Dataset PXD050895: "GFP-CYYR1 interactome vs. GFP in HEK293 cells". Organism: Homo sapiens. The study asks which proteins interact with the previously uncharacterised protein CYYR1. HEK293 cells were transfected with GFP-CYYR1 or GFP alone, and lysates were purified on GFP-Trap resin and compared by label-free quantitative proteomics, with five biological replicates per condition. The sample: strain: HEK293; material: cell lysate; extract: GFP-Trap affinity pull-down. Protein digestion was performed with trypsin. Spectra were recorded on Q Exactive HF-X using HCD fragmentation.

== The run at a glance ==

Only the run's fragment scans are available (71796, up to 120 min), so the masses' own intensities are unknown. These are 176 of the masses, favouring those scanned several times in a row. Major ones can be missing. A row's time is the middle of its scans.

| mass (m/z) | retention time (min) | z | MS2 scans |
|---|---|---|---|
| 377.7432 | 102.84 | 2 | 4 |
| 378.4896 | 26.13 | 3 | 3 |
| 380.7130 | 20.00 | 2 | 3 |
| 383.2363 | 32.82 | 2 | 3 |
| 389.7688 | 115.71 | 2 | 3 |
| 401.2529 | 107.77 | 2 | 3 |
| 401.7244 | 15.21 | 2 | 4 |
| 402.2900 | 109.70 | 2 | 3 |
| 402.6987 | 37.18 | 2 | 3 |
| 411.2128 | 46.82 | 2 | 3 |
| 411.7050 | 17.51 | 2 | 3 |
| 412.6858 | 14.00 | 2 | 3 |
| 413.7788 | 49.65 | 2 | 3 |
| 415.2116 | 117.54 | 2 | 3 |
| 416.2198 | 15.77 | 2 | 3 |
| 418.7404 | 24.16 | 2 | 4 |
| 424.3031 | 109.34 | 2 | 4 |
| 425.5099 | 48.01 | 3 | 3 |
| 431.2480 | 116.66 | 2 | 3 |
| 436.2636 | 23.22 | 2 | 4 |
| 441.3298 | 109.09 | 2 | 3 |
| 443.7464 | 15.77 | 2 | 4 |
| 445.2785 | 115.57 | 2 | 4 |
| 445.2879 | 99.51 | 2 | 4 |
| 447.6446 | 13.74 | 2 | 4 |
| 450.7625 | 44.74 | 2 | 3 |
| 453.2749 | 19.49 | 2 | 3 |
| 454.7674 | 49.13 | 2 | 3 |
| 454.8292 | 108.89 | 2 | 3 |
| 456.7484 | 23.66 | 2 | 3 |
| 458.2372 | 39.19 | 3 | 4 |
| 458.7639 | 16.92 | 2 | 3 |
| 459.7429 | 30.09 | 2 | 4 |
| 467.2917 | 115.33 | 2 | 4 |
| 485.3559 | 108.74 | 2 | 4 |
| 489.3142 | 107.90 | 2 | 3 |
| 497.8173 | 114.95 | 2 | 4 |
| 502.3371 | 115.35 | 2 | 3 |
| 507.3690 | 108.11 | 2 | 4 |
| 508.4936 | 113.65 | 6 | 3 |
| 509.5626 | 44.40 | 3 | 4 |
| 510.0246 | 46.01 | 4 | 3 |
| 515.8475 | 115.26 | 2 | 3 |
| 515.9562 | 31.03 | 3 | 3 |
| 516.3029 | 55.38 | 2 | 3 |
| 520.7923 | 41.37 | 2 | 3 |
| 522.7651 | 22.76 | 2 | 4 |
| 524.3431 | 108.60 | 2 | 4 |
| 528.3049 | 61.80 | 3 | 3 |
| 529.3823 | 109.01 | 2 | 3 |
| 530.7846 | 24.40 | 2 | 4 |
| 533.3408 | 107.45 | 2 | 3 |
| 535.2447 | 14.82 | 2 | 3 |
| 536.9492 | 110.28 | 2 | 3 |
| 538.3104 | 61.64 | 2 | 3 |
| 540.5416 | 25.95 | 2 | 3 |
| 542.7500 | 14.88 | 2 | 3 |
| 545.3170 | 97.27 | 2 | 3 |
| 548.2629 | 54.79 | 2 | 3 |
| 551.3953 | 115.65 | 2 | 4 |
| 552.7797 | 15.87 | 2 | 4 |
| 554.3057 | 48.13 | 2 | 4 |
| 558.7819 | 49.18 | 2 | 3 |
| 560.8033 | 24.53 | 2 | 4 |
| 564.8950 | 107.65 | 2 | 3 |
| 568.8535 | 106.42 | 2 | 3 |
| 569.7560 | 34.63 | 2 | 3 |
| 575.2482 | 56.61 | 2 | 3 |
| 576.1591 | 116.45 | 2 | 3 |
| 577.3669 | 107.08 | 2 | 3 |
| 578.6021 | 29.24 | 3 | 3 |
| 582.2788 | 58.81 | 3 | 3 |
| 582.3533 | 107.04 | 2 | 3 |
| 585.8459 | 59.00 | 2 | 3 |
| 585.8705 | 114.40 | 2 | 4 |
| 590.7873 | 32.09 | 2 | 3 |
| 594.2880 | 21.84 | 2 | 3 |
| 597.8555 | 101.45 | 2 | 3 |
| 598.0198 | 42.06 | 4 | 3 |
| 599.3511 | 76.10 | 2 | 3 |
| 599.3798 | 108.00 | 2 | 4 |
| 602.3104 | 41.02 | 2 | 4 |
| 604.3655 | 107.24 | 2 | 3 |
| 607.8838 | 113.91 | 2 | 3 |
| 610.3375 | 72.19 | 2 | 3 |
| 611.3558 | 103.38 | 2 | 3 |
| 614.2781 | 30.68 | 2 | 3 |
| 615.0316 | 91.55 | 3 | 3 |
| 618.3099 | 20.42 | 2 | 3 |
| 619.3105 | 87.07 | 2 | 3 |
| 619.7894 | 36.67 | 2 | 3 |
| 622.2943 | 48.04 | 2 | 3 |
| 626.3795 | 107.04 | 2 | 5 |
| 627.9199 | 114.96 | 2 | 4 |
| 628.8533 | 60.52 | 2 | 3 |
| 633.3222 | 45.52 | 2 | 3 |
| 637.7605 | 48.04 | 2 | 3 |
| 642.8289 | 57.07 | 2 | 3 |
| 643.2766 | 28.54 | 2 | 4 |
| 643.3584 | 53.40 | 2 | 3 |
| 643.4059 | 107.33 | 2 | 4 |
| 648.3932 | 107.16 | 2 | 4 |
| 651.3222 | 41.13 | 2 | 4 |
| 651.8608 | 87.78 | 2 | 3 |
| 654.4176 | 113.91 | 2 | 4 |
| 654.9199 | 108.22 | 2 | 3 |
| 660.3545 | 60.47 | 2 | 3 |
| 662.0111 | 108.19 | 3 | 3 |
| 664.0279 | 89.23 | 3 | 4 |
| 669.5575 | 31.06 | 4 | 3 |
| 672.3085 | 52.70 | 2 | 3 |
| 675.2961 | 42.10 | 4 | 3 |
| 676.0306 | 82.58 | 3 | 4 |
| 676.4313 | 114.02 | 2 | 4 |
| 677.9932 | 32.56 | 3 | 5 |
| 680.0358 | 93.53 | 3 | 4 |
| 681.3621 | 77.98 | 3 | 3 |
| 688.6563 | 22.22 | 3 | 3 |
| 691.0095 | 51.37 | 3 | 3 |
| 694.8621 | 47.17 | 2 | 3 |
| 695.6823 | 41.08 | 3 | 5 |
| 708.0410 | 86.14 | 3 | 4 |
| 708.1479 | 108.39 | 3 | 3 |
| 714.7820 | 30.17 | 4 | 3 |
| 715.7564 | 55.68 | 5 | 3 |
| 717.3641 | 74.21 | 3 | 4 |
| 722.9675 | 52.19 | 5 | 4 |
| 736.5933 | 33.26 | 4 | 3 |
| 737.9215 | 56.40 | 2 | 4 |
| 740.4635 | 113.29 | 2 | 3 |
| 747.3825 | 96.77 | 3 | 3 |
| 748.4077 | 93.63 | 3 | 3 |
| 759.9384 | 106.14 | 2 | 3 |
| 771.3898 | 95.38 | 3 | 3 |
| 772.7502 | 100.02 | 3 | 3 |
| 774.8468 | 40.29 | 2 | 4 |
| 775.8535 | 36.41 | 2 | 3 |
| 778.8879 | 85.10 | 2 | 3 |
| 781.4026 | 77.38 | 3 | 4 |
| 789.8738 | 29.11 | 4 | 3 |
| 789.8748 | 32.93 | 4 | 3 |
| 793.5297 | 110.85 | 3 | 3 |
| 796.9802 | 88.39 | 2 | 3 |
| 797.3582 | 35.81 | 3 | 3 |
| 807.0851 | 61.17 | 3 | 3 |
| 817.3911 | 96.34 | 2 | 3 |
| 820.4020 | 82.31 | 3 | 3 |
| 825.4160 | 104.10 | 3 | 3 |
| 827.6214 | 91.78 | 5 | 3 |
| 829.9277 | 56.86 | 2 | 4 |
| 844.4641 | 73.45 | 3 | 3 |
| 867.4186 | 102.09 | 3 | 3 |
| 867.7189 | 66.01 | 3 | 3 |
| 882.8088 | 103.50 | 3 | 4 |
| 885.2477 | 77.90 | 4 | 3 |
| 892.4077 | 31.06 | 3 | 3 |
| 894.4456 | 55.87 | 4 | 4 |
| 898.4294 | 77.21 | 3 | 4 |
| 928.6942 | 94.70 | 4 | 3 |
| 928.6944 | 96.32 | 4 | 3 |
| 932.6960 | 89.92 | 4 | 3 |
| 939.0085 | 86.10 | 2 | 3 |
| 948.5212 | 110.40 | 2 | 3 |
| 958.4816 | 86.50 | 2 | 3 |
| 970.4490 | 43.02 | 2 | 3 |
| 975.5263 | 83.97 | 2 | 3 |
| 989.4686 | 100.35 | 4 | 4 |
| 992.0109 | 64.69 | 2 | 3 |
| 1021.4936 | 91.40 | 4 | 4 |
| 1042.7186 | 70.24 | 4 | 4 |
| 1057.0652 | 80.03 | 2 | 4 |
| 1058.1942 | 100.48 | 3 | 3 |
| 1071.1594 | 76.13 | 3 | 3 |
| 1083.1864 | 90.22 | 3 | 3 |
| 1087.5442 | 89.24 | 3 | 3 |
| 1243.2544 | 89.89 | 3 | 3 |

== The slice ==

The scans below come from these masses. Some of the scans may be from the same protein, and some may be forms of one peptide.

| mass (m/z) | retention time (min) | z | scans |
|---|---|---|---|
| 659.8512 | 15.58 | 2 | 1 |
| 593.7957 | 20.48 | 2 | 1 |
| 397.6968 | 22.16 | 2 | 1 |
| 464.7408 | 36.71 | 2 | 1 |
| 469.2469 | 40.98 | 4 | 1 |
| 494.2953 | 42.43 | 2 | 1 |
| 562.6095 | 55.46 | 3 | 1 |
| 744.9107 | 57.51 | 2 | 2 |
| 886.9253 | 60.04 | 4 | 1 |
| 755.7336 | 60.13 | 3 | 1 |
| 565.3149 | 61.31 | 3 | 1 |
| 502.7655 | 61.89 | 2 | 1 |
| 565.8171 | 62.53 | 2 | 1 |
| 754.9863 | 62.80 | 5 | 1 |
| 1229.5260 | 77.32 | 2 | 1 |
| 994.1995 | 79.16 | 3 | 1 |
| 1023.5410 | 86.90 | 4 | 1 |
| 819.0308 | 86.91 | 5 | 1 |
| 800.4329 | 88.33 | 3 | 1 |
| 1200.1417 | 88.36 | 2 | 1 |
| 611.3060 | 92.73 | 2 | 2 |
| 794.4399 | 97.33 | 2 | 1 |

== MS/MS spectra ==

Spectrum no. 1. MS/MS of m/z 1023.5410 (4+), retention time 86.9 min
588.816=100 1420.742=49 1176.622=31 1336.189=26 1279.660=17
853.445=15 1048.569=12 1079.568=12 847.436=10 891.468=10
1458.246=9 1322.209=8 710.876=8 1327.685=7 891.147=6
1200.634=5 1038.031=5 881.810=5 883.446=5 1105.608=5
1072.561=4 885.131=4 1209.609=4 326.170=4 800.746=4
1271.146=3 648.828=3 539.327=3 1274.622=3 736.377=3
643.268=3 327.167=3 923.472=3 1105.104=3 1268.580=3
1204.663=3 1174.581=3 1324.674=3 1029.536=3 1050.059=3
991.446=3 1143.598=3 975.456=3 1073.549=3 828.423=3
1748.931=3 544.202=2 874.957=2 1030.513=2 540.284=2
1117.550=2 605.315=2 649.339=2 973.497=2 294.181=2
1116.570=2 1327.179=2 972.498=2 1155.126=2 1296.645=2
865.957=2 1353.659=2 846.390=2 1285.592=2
ID: TEGSSLRDLLHSGPGKLPQTPLDTGIPFPPVFSTSSAGVK (confidence 0.90)
From: Lysine-specific demethylase 3B (KDM3B, Q7LBC6)
Assigned peaks:
649.339 y7
736.377 y8
883.446 y9
1079.568 y11
540.284 y11(2+)
1176.622 y12
588.816 y12(2+)
1420.742 y14
710.876 y14(2+)
846.390 b8
1072.561 b10
1209.609 b11
605.315 b11(2+)
1296.645 b12
648.828 b12(2+)
1353.659 b13
1748.931 b17
874.957 b17(2+)
1038.031 b20(2+)
1200.634 b23(2+)
800.746 b23(3+)
1279.660 b25(2+)
853.445 b25(3+)
1336.189 b26(2+)
891.147 b26(3+)
923.472 b27(3+)
1458.246 b28(2+)
972.498 b28(3+)
865.957 b17-H2O(2+)
1029.536 b20-NH3(2+)
1271.146 b25-NH3(2+)
1327.179 b26-H2O(2+)
1327.685 b26-NH3(2+)
294.181 internal PPV
326.170 internal PLD

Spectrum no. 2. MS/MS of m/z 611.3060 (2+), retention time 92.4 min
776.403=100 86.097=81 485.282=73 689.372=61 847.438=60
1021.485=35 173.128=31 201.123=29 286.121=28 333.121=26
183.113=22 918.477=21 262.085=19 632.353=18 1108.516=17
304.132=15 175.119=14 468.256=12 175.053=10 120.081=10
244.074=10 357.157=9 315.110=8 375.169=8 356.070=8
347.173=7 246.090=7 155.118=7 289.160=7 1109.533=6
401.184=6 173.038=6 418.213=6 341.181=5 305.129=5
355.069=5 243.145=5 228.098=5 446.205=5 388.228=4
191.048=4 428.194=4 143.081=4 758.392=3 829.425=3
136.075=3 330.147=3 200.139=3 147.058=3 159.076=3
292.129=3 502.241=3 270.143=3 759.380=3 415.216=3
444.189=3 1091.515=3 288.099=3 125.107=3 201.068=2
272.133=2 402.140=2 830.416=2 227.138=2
ID: none found

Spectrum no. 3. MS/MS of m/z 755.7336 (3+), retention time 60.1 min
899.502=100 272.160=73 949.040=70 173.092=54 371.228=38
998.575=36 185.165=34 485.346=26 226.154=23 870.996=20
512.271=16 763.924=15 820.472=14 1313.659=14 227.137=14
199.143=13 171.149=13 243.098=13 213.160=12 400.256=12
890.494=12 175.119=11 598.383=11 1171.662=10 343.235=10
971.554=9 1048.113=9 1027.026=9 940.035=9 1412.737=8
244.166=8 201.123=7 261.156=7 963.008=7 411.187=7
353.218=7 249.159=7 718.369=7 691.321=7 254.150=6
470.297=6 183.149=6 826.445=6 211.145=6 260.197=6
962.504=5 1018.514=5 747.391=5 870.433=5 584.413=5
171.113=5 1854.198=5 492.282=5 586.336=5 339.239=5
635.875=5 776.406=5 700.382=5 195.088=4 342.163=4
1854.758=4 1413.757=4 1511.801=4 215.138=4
ID: LVEALCAEHQINLIKVDDNK (confidence 0.90)
From: Small ribosomal subunit protein eS12 (RPS12, P25398)
Assigned peaks:
261.156 y2
718.369 y6
1171.662 y10
586.336 y10(2+)
870.433 y15(2+)
962.504 y17(2+)
1027.026 y18(2+)
213.160 b2
700.382 b7
1018.514 y18-NH3(2+)
185.165 a2
963.008 y17(2+) iso1
Apparently also in the isolation window: TAVVVGTITDDVRVQEVPKLK (3+, m/z 756.44): b2 173.092, y2 260.197, b3 272.160, b4 371.228, b5 470.297, y4 485.346, y5 584.413

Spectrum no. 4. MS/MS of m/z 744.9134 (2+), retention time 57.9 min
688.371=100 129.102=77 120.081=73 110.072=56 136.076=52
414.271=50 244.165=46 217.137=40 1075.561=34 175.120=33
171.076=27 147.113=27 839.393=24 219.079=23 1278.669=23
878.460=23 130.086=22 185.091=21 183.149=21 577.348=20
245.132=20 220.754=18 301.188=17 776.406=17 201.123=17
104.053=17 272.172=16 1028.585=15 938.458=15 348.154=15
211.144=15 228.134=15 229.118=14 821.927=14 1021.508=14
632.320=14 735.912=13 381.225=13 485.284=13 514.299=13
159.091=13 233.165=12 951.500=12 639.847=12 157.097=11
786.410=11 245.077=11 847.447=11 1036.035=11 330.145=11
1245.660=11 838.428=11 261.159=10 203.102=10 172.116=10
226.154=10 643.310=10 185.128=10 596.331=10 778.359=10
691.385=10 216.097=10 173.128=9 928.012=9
ID: LPSYFVRPDLGPK (confidence 0.99)
From: Lysine-specific demethylase 3B (KDM3B, Q7LBC6)
Assigned peaks:
147.113 y1
244.165 y2
301.188 y3
414.271 y4
1028.585 y9
596.331 y10(2+)
639.847 y11(2+)
688.371 y12(2+)
211.144 b2
1075.561 b9
1245.660 b11
129.102 y1-H2O
130.086 y1-NH3
226.154 y2-H2O
183.149 a2
735.912 precursor-H2O(2+)
157.097 internal PS-CO
185.091 internal PS
201.123 internal DL-CO
229.118 internal DL
330.145 internal PSY-H2O
348.154 internal PSY
120.081 immonium F
136.076 immonium Y

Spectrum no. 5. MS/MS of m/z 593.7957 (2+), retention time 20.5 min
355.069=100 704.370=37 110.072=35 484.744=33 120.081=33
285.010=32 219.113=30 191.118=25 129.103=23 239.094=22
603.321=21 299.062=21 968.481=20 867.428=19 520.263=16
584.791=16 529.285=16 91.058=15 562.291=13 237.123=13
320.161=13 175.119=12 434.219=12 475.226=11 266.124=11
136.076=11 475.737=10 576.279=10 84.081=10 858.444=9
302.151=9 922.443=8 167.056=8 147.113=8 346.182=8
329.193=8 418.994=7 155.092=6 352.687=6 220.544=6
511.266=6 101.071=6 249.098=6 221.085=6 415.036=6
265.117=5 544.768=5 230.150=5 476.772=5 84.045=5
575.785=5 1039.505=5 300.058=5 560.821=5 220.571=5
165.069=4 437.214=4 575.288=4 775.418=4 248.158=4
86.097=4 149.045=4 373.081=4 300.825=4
ID: FATYTKENGR (confidence 0.99)
From: Lysine-specific demethylase 3B (KDM3B, Q7LBC6)
Assigned peaks:
175.119 y1
346.182 y3
475.226 y4
603.321 y5
704.370 y6
352.687 y6(2+)
867.428 y7
434.219 y7(2+)
968.481 y8
484.744 y8(2+)
520.263 y9(2+)
219.113 b2
320.161 b3
475.737 y8-H2O(2+)
302.151 b3-H2O
191.118 a2
584.791 precursor-H2O(2+)
230.150 internal TK
237.123 internal TY-CO
265.117 internal TY
84.045 immonium E-H2O
84.081 immonium K-NH3
120.081 immonium F
136.076 immonium Y

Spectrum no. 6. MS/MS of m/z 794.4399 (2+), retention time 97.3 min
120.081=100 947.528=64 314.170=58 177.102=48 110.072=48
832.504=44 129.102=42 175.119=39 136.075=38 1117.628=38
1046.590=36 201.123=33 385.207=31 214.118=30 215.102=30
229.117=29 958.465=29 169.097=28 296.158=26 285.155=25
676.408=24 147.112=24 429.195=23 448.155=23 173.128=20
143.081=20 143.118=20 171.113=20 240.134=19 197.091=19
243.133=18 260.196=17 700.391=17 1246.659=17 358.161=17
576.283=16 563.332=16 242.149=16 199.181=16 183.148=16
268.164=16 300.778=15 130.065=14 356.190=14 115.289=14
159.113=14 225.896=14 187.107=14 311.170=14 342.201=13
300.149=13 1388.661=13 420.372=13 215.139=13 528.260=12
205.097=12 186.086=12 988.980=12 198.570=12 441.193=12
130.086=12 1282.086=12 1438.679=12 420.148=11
ID: LDLEAVDGVIFQLR (confidence 0.99)
From: Isoform 1 of Putative E3 ubiquitin-protein ligase UNKL (UNKL, Q9H9P5-1) (or a close relative)
Assigned peaks:
175.119 y1
563.332 y4
676.408 y5
832.504 y7
947.528 y8
1046.590 y9
1117.628 y10
1246.659 y11
229.117 b2
342.201 b3
201.123 a2
296.158 internal LEA-H2O
314.170 internal LEA
358.161 internal DLE
385.207 internal DGVI
429.195 internal DLEA
120.081 immonium F

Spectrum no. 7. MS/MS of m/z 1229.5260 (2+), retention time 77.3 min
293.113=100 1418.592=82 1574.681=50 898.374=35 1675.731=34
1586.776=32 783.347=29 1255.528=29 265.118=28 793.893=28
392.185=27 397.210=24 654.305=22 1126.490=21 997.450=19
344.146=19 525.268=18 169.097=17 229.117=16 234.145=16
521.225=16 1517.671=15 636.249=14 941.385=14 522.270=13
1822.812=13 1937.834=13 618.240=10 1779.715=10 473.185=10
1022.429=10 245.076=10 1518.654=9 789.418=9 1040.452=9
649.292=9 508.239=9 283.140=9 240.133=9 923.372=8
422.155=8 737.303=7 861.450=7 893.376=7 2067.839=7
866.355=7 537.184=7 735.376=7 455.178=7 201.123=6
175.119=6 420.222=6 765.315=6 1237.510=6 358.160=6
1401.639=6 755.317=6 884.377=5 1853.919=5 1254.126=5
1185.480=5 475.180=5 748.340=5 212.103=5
ID: YEVEDFTGVYEEVDEEQYSK (confidence 0.99)
From: DNA polymerase alpha catalytic subunit (POLA1, P09884)
Assigned peaks:
234.145 y2
397.210 y3
525.268 y4
654.305 y5
783.347 y6
898.374 y7
997.450 y8
1126.490 y9
1255.528 y10
1418.592 y11
1517.671 y12
1574.681 y13
1822.812 y15
1937.834 y16
293.113 b2
392.185 b3
521.225 b4
636.249 b5
884.377 b7
941.385 b8
1040.452 b9
1675.731 b14
508.239 y4-NH3
1237.510 y10-H2O
618.240 b5-H2O
765.315 b6-H2O
866.355 b7-H2O
923.372 b8-H2O
1022.429 b9-H2O
265.118 a2
201.123 internal EV-CO
229.117 internal EV
245.076 internal ED
344.146 internal VED
358.160 internal EVE
422.155 internal YEE
473.185 internal EVED

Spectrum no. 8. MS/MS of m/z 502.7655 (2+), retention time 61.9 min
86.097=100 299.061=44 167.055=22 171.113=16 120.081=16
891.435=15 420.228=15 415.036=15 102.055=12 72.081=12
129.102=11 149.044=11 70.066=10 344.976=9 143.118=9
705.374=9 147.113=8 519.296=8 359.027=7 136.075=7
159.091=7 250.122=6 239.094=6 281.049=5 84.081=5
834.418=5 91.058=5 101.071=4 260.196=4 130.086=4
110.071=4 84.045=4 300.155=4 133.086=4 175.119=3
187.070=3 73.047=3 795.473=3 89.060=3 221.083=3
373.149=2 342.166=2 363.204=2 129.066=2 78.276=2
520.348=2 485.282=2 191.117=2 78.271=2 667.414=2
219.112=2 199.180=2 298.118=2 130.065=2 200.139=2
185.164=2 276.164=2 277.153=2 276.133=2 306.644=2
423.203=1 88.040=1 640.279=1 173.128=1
ID: LGEWVGLCK (confidence 0.99)
From: Small ribosomal subunit protein eS12 (RPS12, P25398)
Assigned peaks:
147.113 y1
250.122 y2
363.204 y3
420.228 y4
519.296 y5
705.374 y6
834.418 y7
891.435 y8
171.113 b2
300.155 b3
129.102 y1-H2O
130.086 y1-NH3
143.118 a2
187.070 internal GE
373.149 internal GEW
72.081 immonium V
84.045 immonium E-H2O
84.081 immonium K-NH3
86.097 immonium L/I
102.055 immonium E
159.091 immonium W

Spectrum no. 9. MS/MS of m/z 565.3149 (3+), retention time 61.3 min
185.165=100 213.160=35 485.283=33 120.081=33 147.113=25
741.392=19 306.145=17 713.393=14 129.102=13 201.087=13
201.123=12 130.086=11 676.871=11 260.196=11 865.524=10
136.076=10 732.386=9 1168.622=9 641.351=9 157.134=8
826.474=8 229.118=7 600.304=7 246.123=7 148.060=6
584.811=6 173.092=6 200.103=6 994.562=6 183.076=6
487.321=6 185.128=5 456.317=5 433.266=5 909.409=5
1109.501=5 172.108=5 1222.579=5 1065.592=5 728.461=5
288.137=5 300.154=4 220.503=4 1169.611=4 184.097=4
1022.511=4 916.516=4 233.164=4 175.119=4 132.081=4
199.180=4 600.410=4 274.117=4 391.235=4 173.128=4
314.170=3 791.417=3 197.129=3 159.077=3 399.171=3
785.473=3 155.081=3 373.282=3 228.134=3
Relative to scan 3, the neutral mass is about 571.26 Da lighter. Recurring here: that scan's b2. Moved by the same mass, divided by the ion's charge: that scan's y6 to 147.113 (y1 here), y10 to 600.410 (y5 here), y15(2+) to 584.811 (y10(2+) here), y17(2+) to 676.871 (y12(2+) here), y18(2+) to 741.392 (y13(2+) here).
ID: LVEALCAEHQINLIK (confidence 0.99)
From: Small ribosomal subunit protein eS12 (RPS12, P25398)
Assigned peaks:
147.113 y1
260.196 y2
373.282 y3
487.321 y4
600.410 y5
728.461 y6
865.524 y7
433.266 y7(2+)
994.562 y8
1065.592 y9
1168.622 y10
584.811 y10(2+)
641.351 y11(2+)
676.871 y12(2+)
741.392 y13(2+)
213.160 b2
129.102 y1-H2O
130.086 y1-NH3
732.386 y13-H2O(2+)
185.165 a2
157.134 internal AL-CO
173.092 internal EA-CO
183.076 internal EA-H2O
185.128 internal AL
201.087 internal EA
201.123 internal VE-CO
228.134 internal IN
229.118 internal VE
288.137 internal ALC
300.154 internal VEA
314.170 internal EAL

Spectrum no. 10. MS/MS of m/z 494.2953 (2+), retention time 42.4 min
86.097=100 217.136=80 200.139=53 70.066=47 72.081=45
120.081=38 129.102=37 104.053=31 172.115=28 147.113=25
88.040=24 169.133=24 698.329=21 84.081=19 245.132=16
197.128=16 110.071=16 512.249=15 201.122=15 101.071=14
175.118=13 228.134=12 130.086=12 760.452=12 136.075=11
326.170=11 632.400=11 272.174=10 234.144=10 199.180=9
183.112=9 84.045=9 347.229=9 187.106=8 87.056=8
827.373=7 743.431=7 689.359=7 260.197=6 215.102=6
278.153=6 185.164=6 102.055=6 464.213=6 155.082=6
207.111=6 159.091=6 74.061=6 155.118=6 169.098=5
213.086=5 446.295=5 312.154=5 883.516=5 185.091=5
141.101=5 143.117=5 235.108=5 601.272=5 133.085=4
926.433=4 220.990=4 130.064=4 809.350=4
ID: NLQSVVLSK (confidence 0.99)
From: DNA mismatch repair protein Msh2 (MSH2, P43246)
Assigned peaks:
147.113 y1
234.144 y2
347.229 y3
446.295 y4
632.400 y6
760.452 y7
228.134 b2
129.102 y1-H2O
130.086 y1-NH3
743.431 y7-NH3
87.056 a1
200.139 a2
72.081 immonium V
84.045 immonium Q-NH3
84.081 immonium K-NH3
86.097 immonium L/I
101.071 immonium Q
Apparently also in the isolation window: MIVDPVEPHGEMK (3+, m/z 494.58): b2 245.132, y2 278.153, y4 464.213, y5 601.272, y6 698.329, y7 827.373, y8 926.433

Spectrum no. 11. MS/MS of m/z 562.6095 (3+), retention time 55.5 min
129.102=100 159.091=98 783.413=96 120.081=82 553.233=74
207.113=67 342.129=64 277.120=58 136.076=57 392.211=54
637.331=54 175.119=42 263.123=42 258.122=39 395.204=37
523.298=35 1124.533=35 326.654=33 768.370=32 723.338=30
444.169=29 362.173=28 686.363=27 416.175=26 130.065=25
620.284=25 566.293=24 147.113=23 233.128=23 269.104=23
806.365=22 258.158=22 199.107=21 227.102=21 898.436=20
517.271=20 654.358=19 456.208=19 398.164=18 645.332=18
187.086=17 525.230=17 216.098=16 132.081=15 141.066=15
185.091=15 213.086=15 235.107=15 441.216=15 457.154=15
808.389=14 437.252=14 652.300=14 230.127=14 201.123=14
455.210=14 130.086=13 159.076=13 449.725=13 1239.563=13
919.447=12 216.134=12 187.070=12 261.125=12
ID: ADFSTKDIYQDLNR (confidence 0.90)
From: DNA mismatch repair protein Msh2 (MSH2, P43246)
Assigned peaks:
175.119 y1
517.271 y4
645.332 y5
808.389 y6
187.070 b2
159.076 a2
120.081 immonium F
136.076 immonium Y
Apparently also in the isolation window: HMFHVAWVDPEDPYKGYR (4+, m/z 562.52): b2 269.104, y3 395.204, b3 416.175, y4 523.298, b4 553.233, b5 652.300, y5 686.363, b6 723.338, y6 783.413, y7 898.436, y9 1124.533, y10 1239.563

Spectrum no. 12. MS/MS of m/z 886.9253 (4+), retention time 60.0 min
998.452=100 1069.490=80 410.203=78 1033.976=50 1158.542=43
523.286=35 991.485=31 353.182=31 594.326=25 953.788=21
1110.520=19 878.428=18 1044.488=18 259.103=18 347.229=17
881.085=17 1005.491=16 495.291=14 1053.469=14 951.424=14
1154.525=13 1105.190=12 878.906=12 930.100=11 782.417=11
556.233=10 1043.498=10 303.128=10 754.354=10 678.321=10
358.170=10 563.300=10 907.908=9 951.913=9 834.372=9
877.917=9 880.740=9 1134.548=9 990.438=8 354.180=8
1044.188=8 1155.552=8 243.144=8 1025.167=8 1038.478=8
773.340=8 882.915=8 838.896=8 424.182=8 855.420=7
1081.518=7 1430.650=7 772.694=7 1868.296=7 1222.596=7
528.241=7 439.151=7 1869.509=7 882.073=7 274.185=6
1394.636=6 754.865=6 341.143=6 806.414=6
ID: SQSNGVLATENKPLGFSFGCSSAQEAQKDTDLSK (confidence 0.99)
From: Lysine-specific demethylase 3B (KDM3B, Q7LBC6)
Assigned peaks:
347.229 y3
563.300 y5
678.321 y6
806.414 y7
1134.548 y10
754.354 y14(2+)
834.372 y16(2+)
907.908 y17(2+)
951.424 y18(2+)
1053.469 y20(2+)
1158.542 y22(2+)
772.694 y22(3+)
1222.596 y23(2+)
1394.636 y26(2+)
930.100 y26(3+)
953.788 y27(3+)
991.485 y28(3+)
1043.498 y30(3+)
1081.518 y31(3+)
1110.520 y32(3+)
303.128 b3
1044.488 y20-H2O(2+)
556.233 b6-NH3
259.103 internal SNG
358.170 internal SNGV

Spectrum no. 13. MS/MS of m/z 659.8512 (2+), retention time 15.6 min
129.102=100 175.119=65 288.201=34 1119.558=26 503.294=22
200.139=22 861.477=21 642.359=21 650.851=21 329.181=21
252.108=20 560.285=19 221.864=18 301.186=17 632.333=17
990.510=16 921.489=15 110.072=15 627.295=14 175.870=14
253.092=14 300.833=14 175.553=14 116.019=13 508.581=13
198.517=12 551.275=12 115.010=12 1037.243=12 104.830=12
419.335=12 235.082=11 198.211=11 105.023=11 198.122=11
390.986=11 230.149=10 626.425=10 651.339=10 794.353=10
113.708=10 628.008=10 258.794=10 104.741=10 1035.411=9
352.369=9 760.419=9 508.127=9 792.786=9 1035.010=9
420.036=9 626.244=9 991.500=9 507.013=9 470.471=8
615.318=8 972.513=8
ID: AKEETKEAGSLR (confidence 0.99)
From: Lysine-specific demethylase 3B (KDM3B, Q7LBC6)
Assigned peaks:
175.119 y1
288.201 y2
503.294 y5
632.333 y6
861.477 y8
990.510 y9
1119.558 y10
560.285 y10(2+)
200.139 b2
329.181 b3
972.513 y9-H2O
551.275 y10-H2O(2+)
301.186 a3
650.851 precursor-H2O(2+)
651.339 precursor-NH3(2+)

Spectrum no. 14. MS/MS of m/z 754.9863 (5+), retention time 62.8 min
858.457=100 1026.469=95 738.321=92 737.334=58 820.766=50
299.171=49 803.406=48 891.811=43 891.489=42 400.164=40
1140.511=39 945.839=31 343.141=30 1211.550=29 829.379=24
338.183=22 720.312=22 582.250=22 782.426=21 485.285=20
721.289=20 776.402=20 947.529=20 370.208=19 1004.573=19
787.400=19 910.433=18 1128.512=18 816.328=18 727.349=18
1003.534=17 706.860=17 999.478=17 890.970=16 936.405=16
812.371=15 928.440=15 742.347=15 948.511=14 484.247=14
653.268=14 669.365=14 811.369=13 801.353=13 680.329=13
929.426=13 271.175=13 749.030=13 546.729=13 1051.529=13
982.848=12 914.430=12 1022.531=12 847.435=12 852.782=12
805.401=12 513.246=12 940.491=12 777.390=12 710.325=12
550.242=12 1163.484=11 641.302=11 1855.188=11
ID: TAADNFSTQYVLDGSGHILSQKPSHLGQGTTVTALR (confidence 0.60)
From: PMS1 protein homolog 1 (PMS1, P54277), if the peptide is right
Assigned peaks:
1003.534 y10
890.970 y17(2+)
947.529 y18(2+)
782.426 y23(3+)
820.766 y24(3+)
858.457 y25(3+)
891.489 y26(3+)
945.839 y27(3+)
936.405 b9
271.175 y2-NH3
299.171 internal LGQ
338.183 internal SHL

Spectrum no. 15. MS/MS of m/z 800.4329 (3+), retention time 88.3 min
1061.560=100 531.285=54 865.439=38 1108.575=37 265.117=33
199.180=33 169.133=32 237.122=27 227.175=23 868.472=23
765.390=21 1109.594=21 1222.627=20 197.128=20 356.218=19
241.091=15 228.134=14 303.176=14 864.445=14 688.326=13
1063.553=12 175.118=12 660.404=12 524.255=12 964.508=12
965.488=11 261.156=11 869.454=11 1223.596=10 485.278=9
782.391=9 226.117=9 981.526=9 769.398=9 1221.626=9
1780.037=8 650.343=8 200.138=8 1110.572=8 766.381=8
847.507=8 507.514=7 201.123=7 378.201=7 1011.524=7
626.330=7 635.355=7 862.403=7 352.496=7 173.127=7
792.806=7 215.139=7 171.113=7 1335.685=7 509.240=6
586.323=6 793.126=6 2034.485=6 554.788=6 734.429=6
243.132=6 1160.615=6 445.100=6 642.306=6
ID: LIEIGENVLNGSVPVSQFEINK (confidence 0.90)
From: DNA polymerase alpha catalytic subunit (POLA1, P09884)
Assigned peaks:
261.156 y2
650.343 y5
865.439 y7
964.508 y8
1061.560 y9
531.285 y9(2+)
1160.615 y10
227.175 b2
356.218 b3
769.398 b7
868.472 b8
485.278 y4-H2O
864.445 y16-NH3(2+)
1221.626 b12-H2O
1222.627 b12-NH3
199.180 a2
169.133 internal VP-CO
171.113 internal IG
197.128 internal VP
200.138 internal LN-CO
215.139 internal IE-CO
228.134 internal LN
243.132 internal IE
688.326 internal PVSQFE
Apparently also in the isolation window: TYINPFVSFLDQR (2+, m/z 800.41): y1 175.118, b2 265.117, y2 303.176, b3 378.201, y6 765.390, y8 1011.524, y9 1108.575

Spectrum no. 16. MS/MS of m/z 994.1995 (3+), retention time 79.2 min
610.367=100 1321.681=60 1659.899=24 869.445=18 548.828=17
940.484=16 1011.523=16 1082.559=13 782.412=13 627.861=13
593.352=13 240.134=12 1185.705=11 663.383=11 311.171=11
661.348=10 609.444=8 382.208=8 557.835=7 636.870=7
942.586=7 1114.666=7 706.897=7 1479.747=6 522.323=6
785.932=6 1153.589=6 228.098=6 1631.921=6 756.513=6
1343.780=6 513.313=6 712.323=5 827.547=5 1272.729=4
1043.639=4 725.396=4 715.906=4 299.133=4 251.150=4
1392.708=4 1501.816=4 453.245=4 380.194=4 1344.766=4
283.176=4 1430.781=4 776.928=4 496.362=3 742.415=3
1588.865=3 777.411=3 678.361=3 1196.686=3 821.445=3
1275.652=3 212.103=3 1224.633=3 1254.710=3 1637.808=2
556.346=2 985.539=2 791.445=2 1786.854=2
ID: RLLLLFADTAASASASAPAAAAASGDPGPALR (confidence 0.99)
From: Lysine-specific demethylase 3B (KDM3B, Q7LBC6)
Assigned peaks:
513.313 y5
610.367 y6
725.396 y7
782.412 y8
869.445 y9
940.484 y10
1011.523 y11
1082.559 y12
1153.589 y13
1224.633 y14
1321.681 y15
661.348 y15(2+)
1392.708 y16
1479.747 y17
1637.808 y19
496.362 b4
609.444 b5
756.513 b6
827.547 b7
942.586 b8
1043.639 b9
522.323 b9(2+)
1114.666 b10
557.835 b10(2+)
1185.705 b11
593.352 b11(2+)
1272.729 b12
636.870 b12(2+)
1343.780 b13
1430.781 b14
715.906 b14(2+)
1501.816 b15
1588.865 b16
1659.899 b17
985.539 b21(2+)
548.828 b10-H2O(2+)
1254.710 b12-H2O
627.861 b12-H2O(2+)
663.383 b13-H2O(2+)
706.897 b14-H2O(2+)
742.415 b15-H2O(2+)
785.932 b16-H2O(2+)
821.445 b17-H2O(2+)
1631.921 a17
240.134 internal APA
311.171 internal APAA
382.208 internal PAAAA
453.245 internal PAAAAA

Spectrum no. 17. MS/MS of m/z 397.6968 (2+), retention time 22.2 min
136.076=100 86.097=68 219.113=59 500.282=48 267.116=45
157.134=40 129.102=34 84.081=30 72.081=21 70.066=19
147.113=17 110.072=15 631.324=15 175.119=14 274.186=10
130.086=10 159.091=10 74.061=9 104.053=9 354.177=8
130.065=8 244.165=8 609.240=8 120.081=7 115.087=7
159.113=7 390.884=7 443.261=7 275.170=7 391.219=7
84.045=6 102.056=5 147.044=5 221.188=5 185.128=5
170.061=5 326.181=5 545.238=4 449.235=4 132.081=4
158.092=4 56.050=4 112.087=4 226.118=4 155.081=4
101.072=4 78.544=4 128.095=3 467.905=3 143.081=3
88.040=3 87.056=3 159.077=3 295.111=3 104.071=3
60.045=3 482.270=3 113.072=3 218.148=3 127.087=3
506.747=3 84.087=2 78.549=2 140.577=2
ID: YMGPAGAK (confidence 0.99)
From: DNA mismatch repair protein Msh2 (MSH2, P43246)
Assigned peaks:
147.113 y1
218.148 y2
275.170 y3
443.261 y5
500.282 y6
631.324 y7
295.111 b2
129.102 y1-H2O
130.086 y1-NH3
267.116 a2
226.118 internal GPA
70.066 immonium P
84.081 immonium K-NH3
104.053 immonium M
136.076 immonium Y

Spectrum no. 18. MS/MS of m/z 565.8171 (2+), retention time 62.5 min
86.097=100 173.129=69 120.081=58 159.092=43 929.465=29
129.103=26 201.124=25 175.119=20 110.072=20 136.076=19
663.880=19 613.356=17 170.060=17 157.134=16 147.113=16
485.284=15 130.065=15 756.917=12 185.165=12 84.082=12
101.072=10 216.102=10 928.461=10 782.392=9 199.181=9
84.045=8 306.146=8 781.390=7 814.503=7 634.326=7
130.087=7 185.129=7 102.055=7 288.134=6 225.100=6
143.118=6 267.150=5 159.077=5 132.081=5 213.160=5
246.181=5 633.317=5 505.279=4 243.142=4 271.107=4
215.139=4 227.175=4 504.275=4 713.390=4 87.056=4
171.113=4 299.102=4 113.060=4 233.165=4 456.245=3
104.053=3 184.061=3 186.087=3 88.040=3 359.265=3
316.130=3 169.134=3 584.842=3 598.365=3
ID: WEGDAVLIVK via the M+1 peak (confidence 0.25)
Assigned peaks:
147.113 y1
246.181 y2
359.265 y3
814.503 y8
316.130 b2
129.103 y1-H2O
130.087 y1-NH3
288.134 a2
84.045 immonium E-H2O
84.082 immonium K-NH3
86.097 immonium L/I
88.040 immonium D
102.055 immonium E
159.092 immonium W

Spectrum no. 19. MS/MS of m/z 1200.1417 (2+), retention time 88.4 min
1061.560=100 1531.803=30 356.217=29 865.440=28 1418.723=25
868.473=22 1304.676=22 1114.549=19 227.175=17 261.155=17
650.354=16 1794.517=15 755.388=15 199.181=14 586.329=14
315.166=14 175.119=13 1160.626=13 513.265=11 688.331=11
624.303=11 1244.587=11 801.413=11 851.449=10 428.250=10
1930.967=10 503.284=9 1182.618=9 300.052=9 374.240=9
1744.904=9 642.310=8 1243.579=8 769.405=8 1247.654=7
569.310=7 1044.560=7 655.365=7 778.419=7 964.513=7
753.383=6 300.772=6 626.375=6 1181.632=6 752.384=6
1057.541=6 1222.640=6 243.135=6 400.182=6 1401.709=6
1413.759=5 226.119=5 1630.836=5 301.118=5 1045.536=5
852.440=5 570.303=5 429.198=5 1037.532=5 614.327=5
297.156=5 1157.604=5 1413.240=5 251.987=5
Same neutral mass as scan 15, at another charge and at about the same time. The peaks in common include that scan's b7, b8, y2, y5, y7, y8, y9 and y10.
ID: LIEIGENVLNGSVPVSQFEINK (confidence 0.99)
From: DNA polymerase alpha catalytic subunit (POLA1, P09884)
Assigned peaks:
261.155 y2
374.240 y3
503.284 y4
650.354 y5
778.419 y6
865.440 y7
964.513 y8
1061.560 y9
1160.626 y10
1247.654 y11
1304.676 y12
1418.723 y13
1531.803 y14
1744.904 y16
1930.967 y18
227.175 b2
356.217 b3
655.365 b6
769.405 b7
868.473 b8
1401.709 y13-NH3
752.384 b7-NH3
851.449 b8-NH3
1222.640 b12-NH3
199.181 a2
243.135 internal IE
400.182 internal GENV
429.198 internal EIGE
688.331 internal PVSQFE
Apparently also in the isolation window: NSLLIAPM(ox)PTASTAQILGNNESIEPYTSNIYTR (3+, m/z 1199.27): y1 175.119, b3 315.166, b4 428.250, y6 753.383, y9 1114.549

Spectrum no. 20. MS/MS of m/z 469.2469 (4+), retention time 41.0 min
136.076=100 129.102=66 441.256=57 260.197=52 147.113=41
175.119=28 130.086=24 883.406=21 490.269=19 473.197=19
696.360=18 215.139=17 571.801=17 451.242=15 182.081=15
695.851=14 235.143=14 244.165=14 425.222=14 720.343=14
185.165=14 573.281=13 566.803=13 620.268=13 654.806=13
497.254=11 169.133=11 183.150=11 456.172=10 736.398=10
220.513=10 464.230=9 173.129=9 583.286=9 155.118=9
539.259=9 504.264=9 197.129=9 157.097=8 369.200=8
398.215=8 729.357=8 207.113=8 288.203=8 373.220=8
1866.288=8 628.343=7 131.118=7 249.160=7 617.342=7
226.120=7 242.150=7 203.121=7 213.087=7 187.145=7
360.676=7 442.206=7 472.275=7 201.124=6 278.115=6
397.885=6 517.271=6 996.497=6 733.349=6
ID: LQEIFSRGPYSVQGHR (confidence 0.90)
From: Lysine-specific demethylase 3B (KDM3B, Q7LBC6)
Assigned peaks:
175.119 y1
369.200 y3
497.254 y4
695.851 y12(2+)
464.230 y12(3+)
242.150 b2
136.076 immonium Y

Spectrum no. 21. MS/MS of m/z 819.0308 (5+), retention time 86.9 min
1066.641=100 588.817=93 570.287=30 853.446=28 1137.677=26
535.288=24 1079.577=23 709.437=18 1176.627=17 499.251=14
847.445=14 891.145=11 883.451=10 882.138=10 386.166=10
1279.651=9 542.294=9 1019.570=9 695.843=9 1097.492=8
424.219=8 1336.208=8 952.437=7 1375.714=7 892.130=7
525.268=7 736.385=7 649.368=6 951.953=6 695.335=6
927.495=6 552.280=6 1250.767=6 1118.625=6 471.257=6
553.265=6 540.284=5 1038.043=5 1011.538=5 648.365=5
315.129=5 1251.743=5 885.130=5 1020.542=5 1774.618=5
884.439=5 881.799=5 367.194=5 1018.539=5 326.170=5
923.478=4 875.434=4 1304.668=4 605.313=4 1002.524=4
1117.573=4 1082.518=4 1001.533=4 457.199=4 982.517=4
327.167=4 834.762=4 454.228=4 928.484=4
Same neutral mass as scan 1, at another charge and at about the same time. Recurring here: that scan's b26(2+), b26(3+), y8, y9, y11, y11(2+), y12 and y12(2+).
ID: TEGSSLRDLLHSGPGKLPQTPLDTGIPFPPVFSTSSAGVK (confidence 0.90)
From: Lysine-specific demethylase 3B (KDM3B, Q7LBC6)
Assigned peaks:
736.385 y8
883.451 y9
982.517 y10
1079.577 y11
540.284 y11(2+)
1176.627 y12
588.817 y12(2+)
605.313 b11(2+)
923.478 b18(2+)
1038.043 b20(2+)
1279.651 b25(2+)
853.446 b25(3+)
1336.208 b26(2+)
891.145 b26(3+)
1375.714 b27-H2O(2+)
326.170 internal PLD
327.167 internal PQT
424.219 internal PQTP
Apparently also in the isolation window: AGEQLAPFLPQLVPR (2+, m/z 818.47): b4 386.166, b5 499.251, b6 570.287, y6 709.437, b9 927.495, y9 1066.641, y10 1137.677, y11 1250.767

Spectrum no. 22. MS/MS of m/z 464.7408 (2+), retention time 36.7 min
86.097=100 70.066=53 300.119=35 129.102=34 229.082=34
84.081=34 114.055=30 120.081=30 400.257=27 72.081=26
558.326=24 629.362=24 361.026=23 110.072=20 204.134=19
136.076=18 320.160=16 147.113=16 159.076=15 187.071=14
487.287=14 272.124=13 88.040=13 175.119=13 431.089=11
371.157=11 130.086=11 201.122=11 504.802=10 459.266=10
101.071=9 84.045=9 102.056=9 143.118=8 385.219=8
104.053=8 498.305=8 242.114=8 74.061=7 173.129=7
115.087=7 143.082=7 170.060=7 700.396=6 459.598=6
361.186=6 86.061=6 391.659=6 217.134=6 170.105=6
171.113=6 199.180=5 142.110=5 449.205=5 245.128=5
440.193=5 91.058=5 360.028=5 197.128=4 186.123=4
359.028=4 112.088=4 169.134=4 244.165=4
ID: (ac)-ADAAASPVGK (confidence 0.99)
From: Lysine-specific demethylase 3B (KDM3B, Q7LBC6)
Assigned peaks:
147.113 y1
204.134 y2
400.257 y4
487.287 y5
558.326 y6
629.362 y7
700.396 y8
114.055 b1
229.082 b2
300.119 b3
371.157 b4
129.102 y1-H2O
130.086 y1-NH3
186.123 y2-H2O
86.061 a1
272.124 a3
70.066 immonium P
72.081 immonium V
84.081 immonium K-NH3
88.040 immonium D

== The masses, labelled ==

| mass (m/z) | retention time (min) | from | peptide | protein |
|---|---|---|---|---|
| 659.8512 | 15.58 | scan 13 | AKEETKEAGSLR | KDM3B |
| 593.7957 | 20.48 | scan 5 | FATYTKENGR | KDM3B |
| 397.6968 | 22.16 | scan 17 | YMGPAGAK | MSH2 |
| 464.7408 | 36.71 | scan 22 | (ac)-ADAAASPVGK | KDM3B |
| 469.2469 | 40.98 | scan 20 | LQEIFSRGPYSVQGHR | KDM3B |
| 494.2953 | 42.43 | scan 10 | NLQSVVLSK | MSH2 |
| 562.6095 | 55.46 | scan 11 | ADFSTKDIYQDLNR | MSH2 |
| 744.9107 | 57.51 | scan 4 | LPSYFVRPDLGPK | KDM3B |
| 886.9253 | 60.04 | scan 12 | SQSNGVLATENKPLGFSFGCSSAQEAQKDTDLSK | KDM3B |
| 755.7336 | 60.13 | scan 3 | LVEALCAEHQINLIKVDDNK | RPS12 |
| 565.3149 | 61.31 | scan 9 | LVEALCAEHQINLIK | RPS12 |
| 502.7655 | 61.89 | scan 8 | LGEWVGLCK | RPS12 |
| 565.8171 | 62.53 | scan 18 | WEGDAVLIVK via the M+1 peak (only a guess) | - |
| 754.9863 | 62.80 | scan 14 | TAADNFSTQYVLDGSGHILSQKPSHLGQGTTVTALR (uncertain) | PMS1, if the peptide is right |
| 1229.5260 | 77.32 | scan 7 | YEVEDFTGVYEEVDEEQYSK | POLA1 |
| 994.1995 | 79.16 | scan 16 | RLLLLFADTAASASASAPAAAAASGDPGPALR | KDM3B |
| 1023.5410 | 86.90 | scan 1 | TEGSSLRDLLHSGPGKLPQTPLDTGIPFPPVFSTSSAGVK | KDM3B |
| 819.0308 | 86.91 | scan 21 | TEGSSLRDLLHSGPGKLPQTPLDTGIPFPPVFSTSSAGVK | KDM3B |
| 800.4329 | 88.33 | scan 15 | LIEIGENVLNGSVPVSQFEINK | POLA1 |
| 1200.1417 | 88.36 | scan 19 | LIEIGENVLNGSVPVSQFEINK | POLA1 |
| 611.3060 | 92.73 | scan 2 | unlabelled | - |
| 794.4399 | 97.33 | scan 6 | LDLEAVDGVIFQLR | UNKL (or a close relative) |

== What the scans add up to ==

- Scans 1, 4, 5, 12, 13, 16, 20, 21 and 22: 8 peptides of Lysine-specific demethylase 3B (KDM3B, Q7LBC6). These scans cover residues 2-43, 187-202, 356-365, 490-523, 1233-1244, 1288-1327 and 1527-1539 of its 1761 residues.
- Scans 3, 8 and 9: 3 peptides of Small ribosomal subunit protein eS12 (RPS12, P25398). These scans cover residues 64-83 and 85-93 of its 132 residues.
- Scans 7, 15 and 19: 2 peptides of DNA polymerase alpha catalytic subunit (POLA1, P09884). These scans cover residues 49-68 and 1116-1137 of its 1462 residues.
- Scans 10, 11 and 17: 3 peptides of DNA mismatch repair protein Msh2 (MSH2, P43246). These scans cover residues 66-82 and 230-243 of its 934 residues.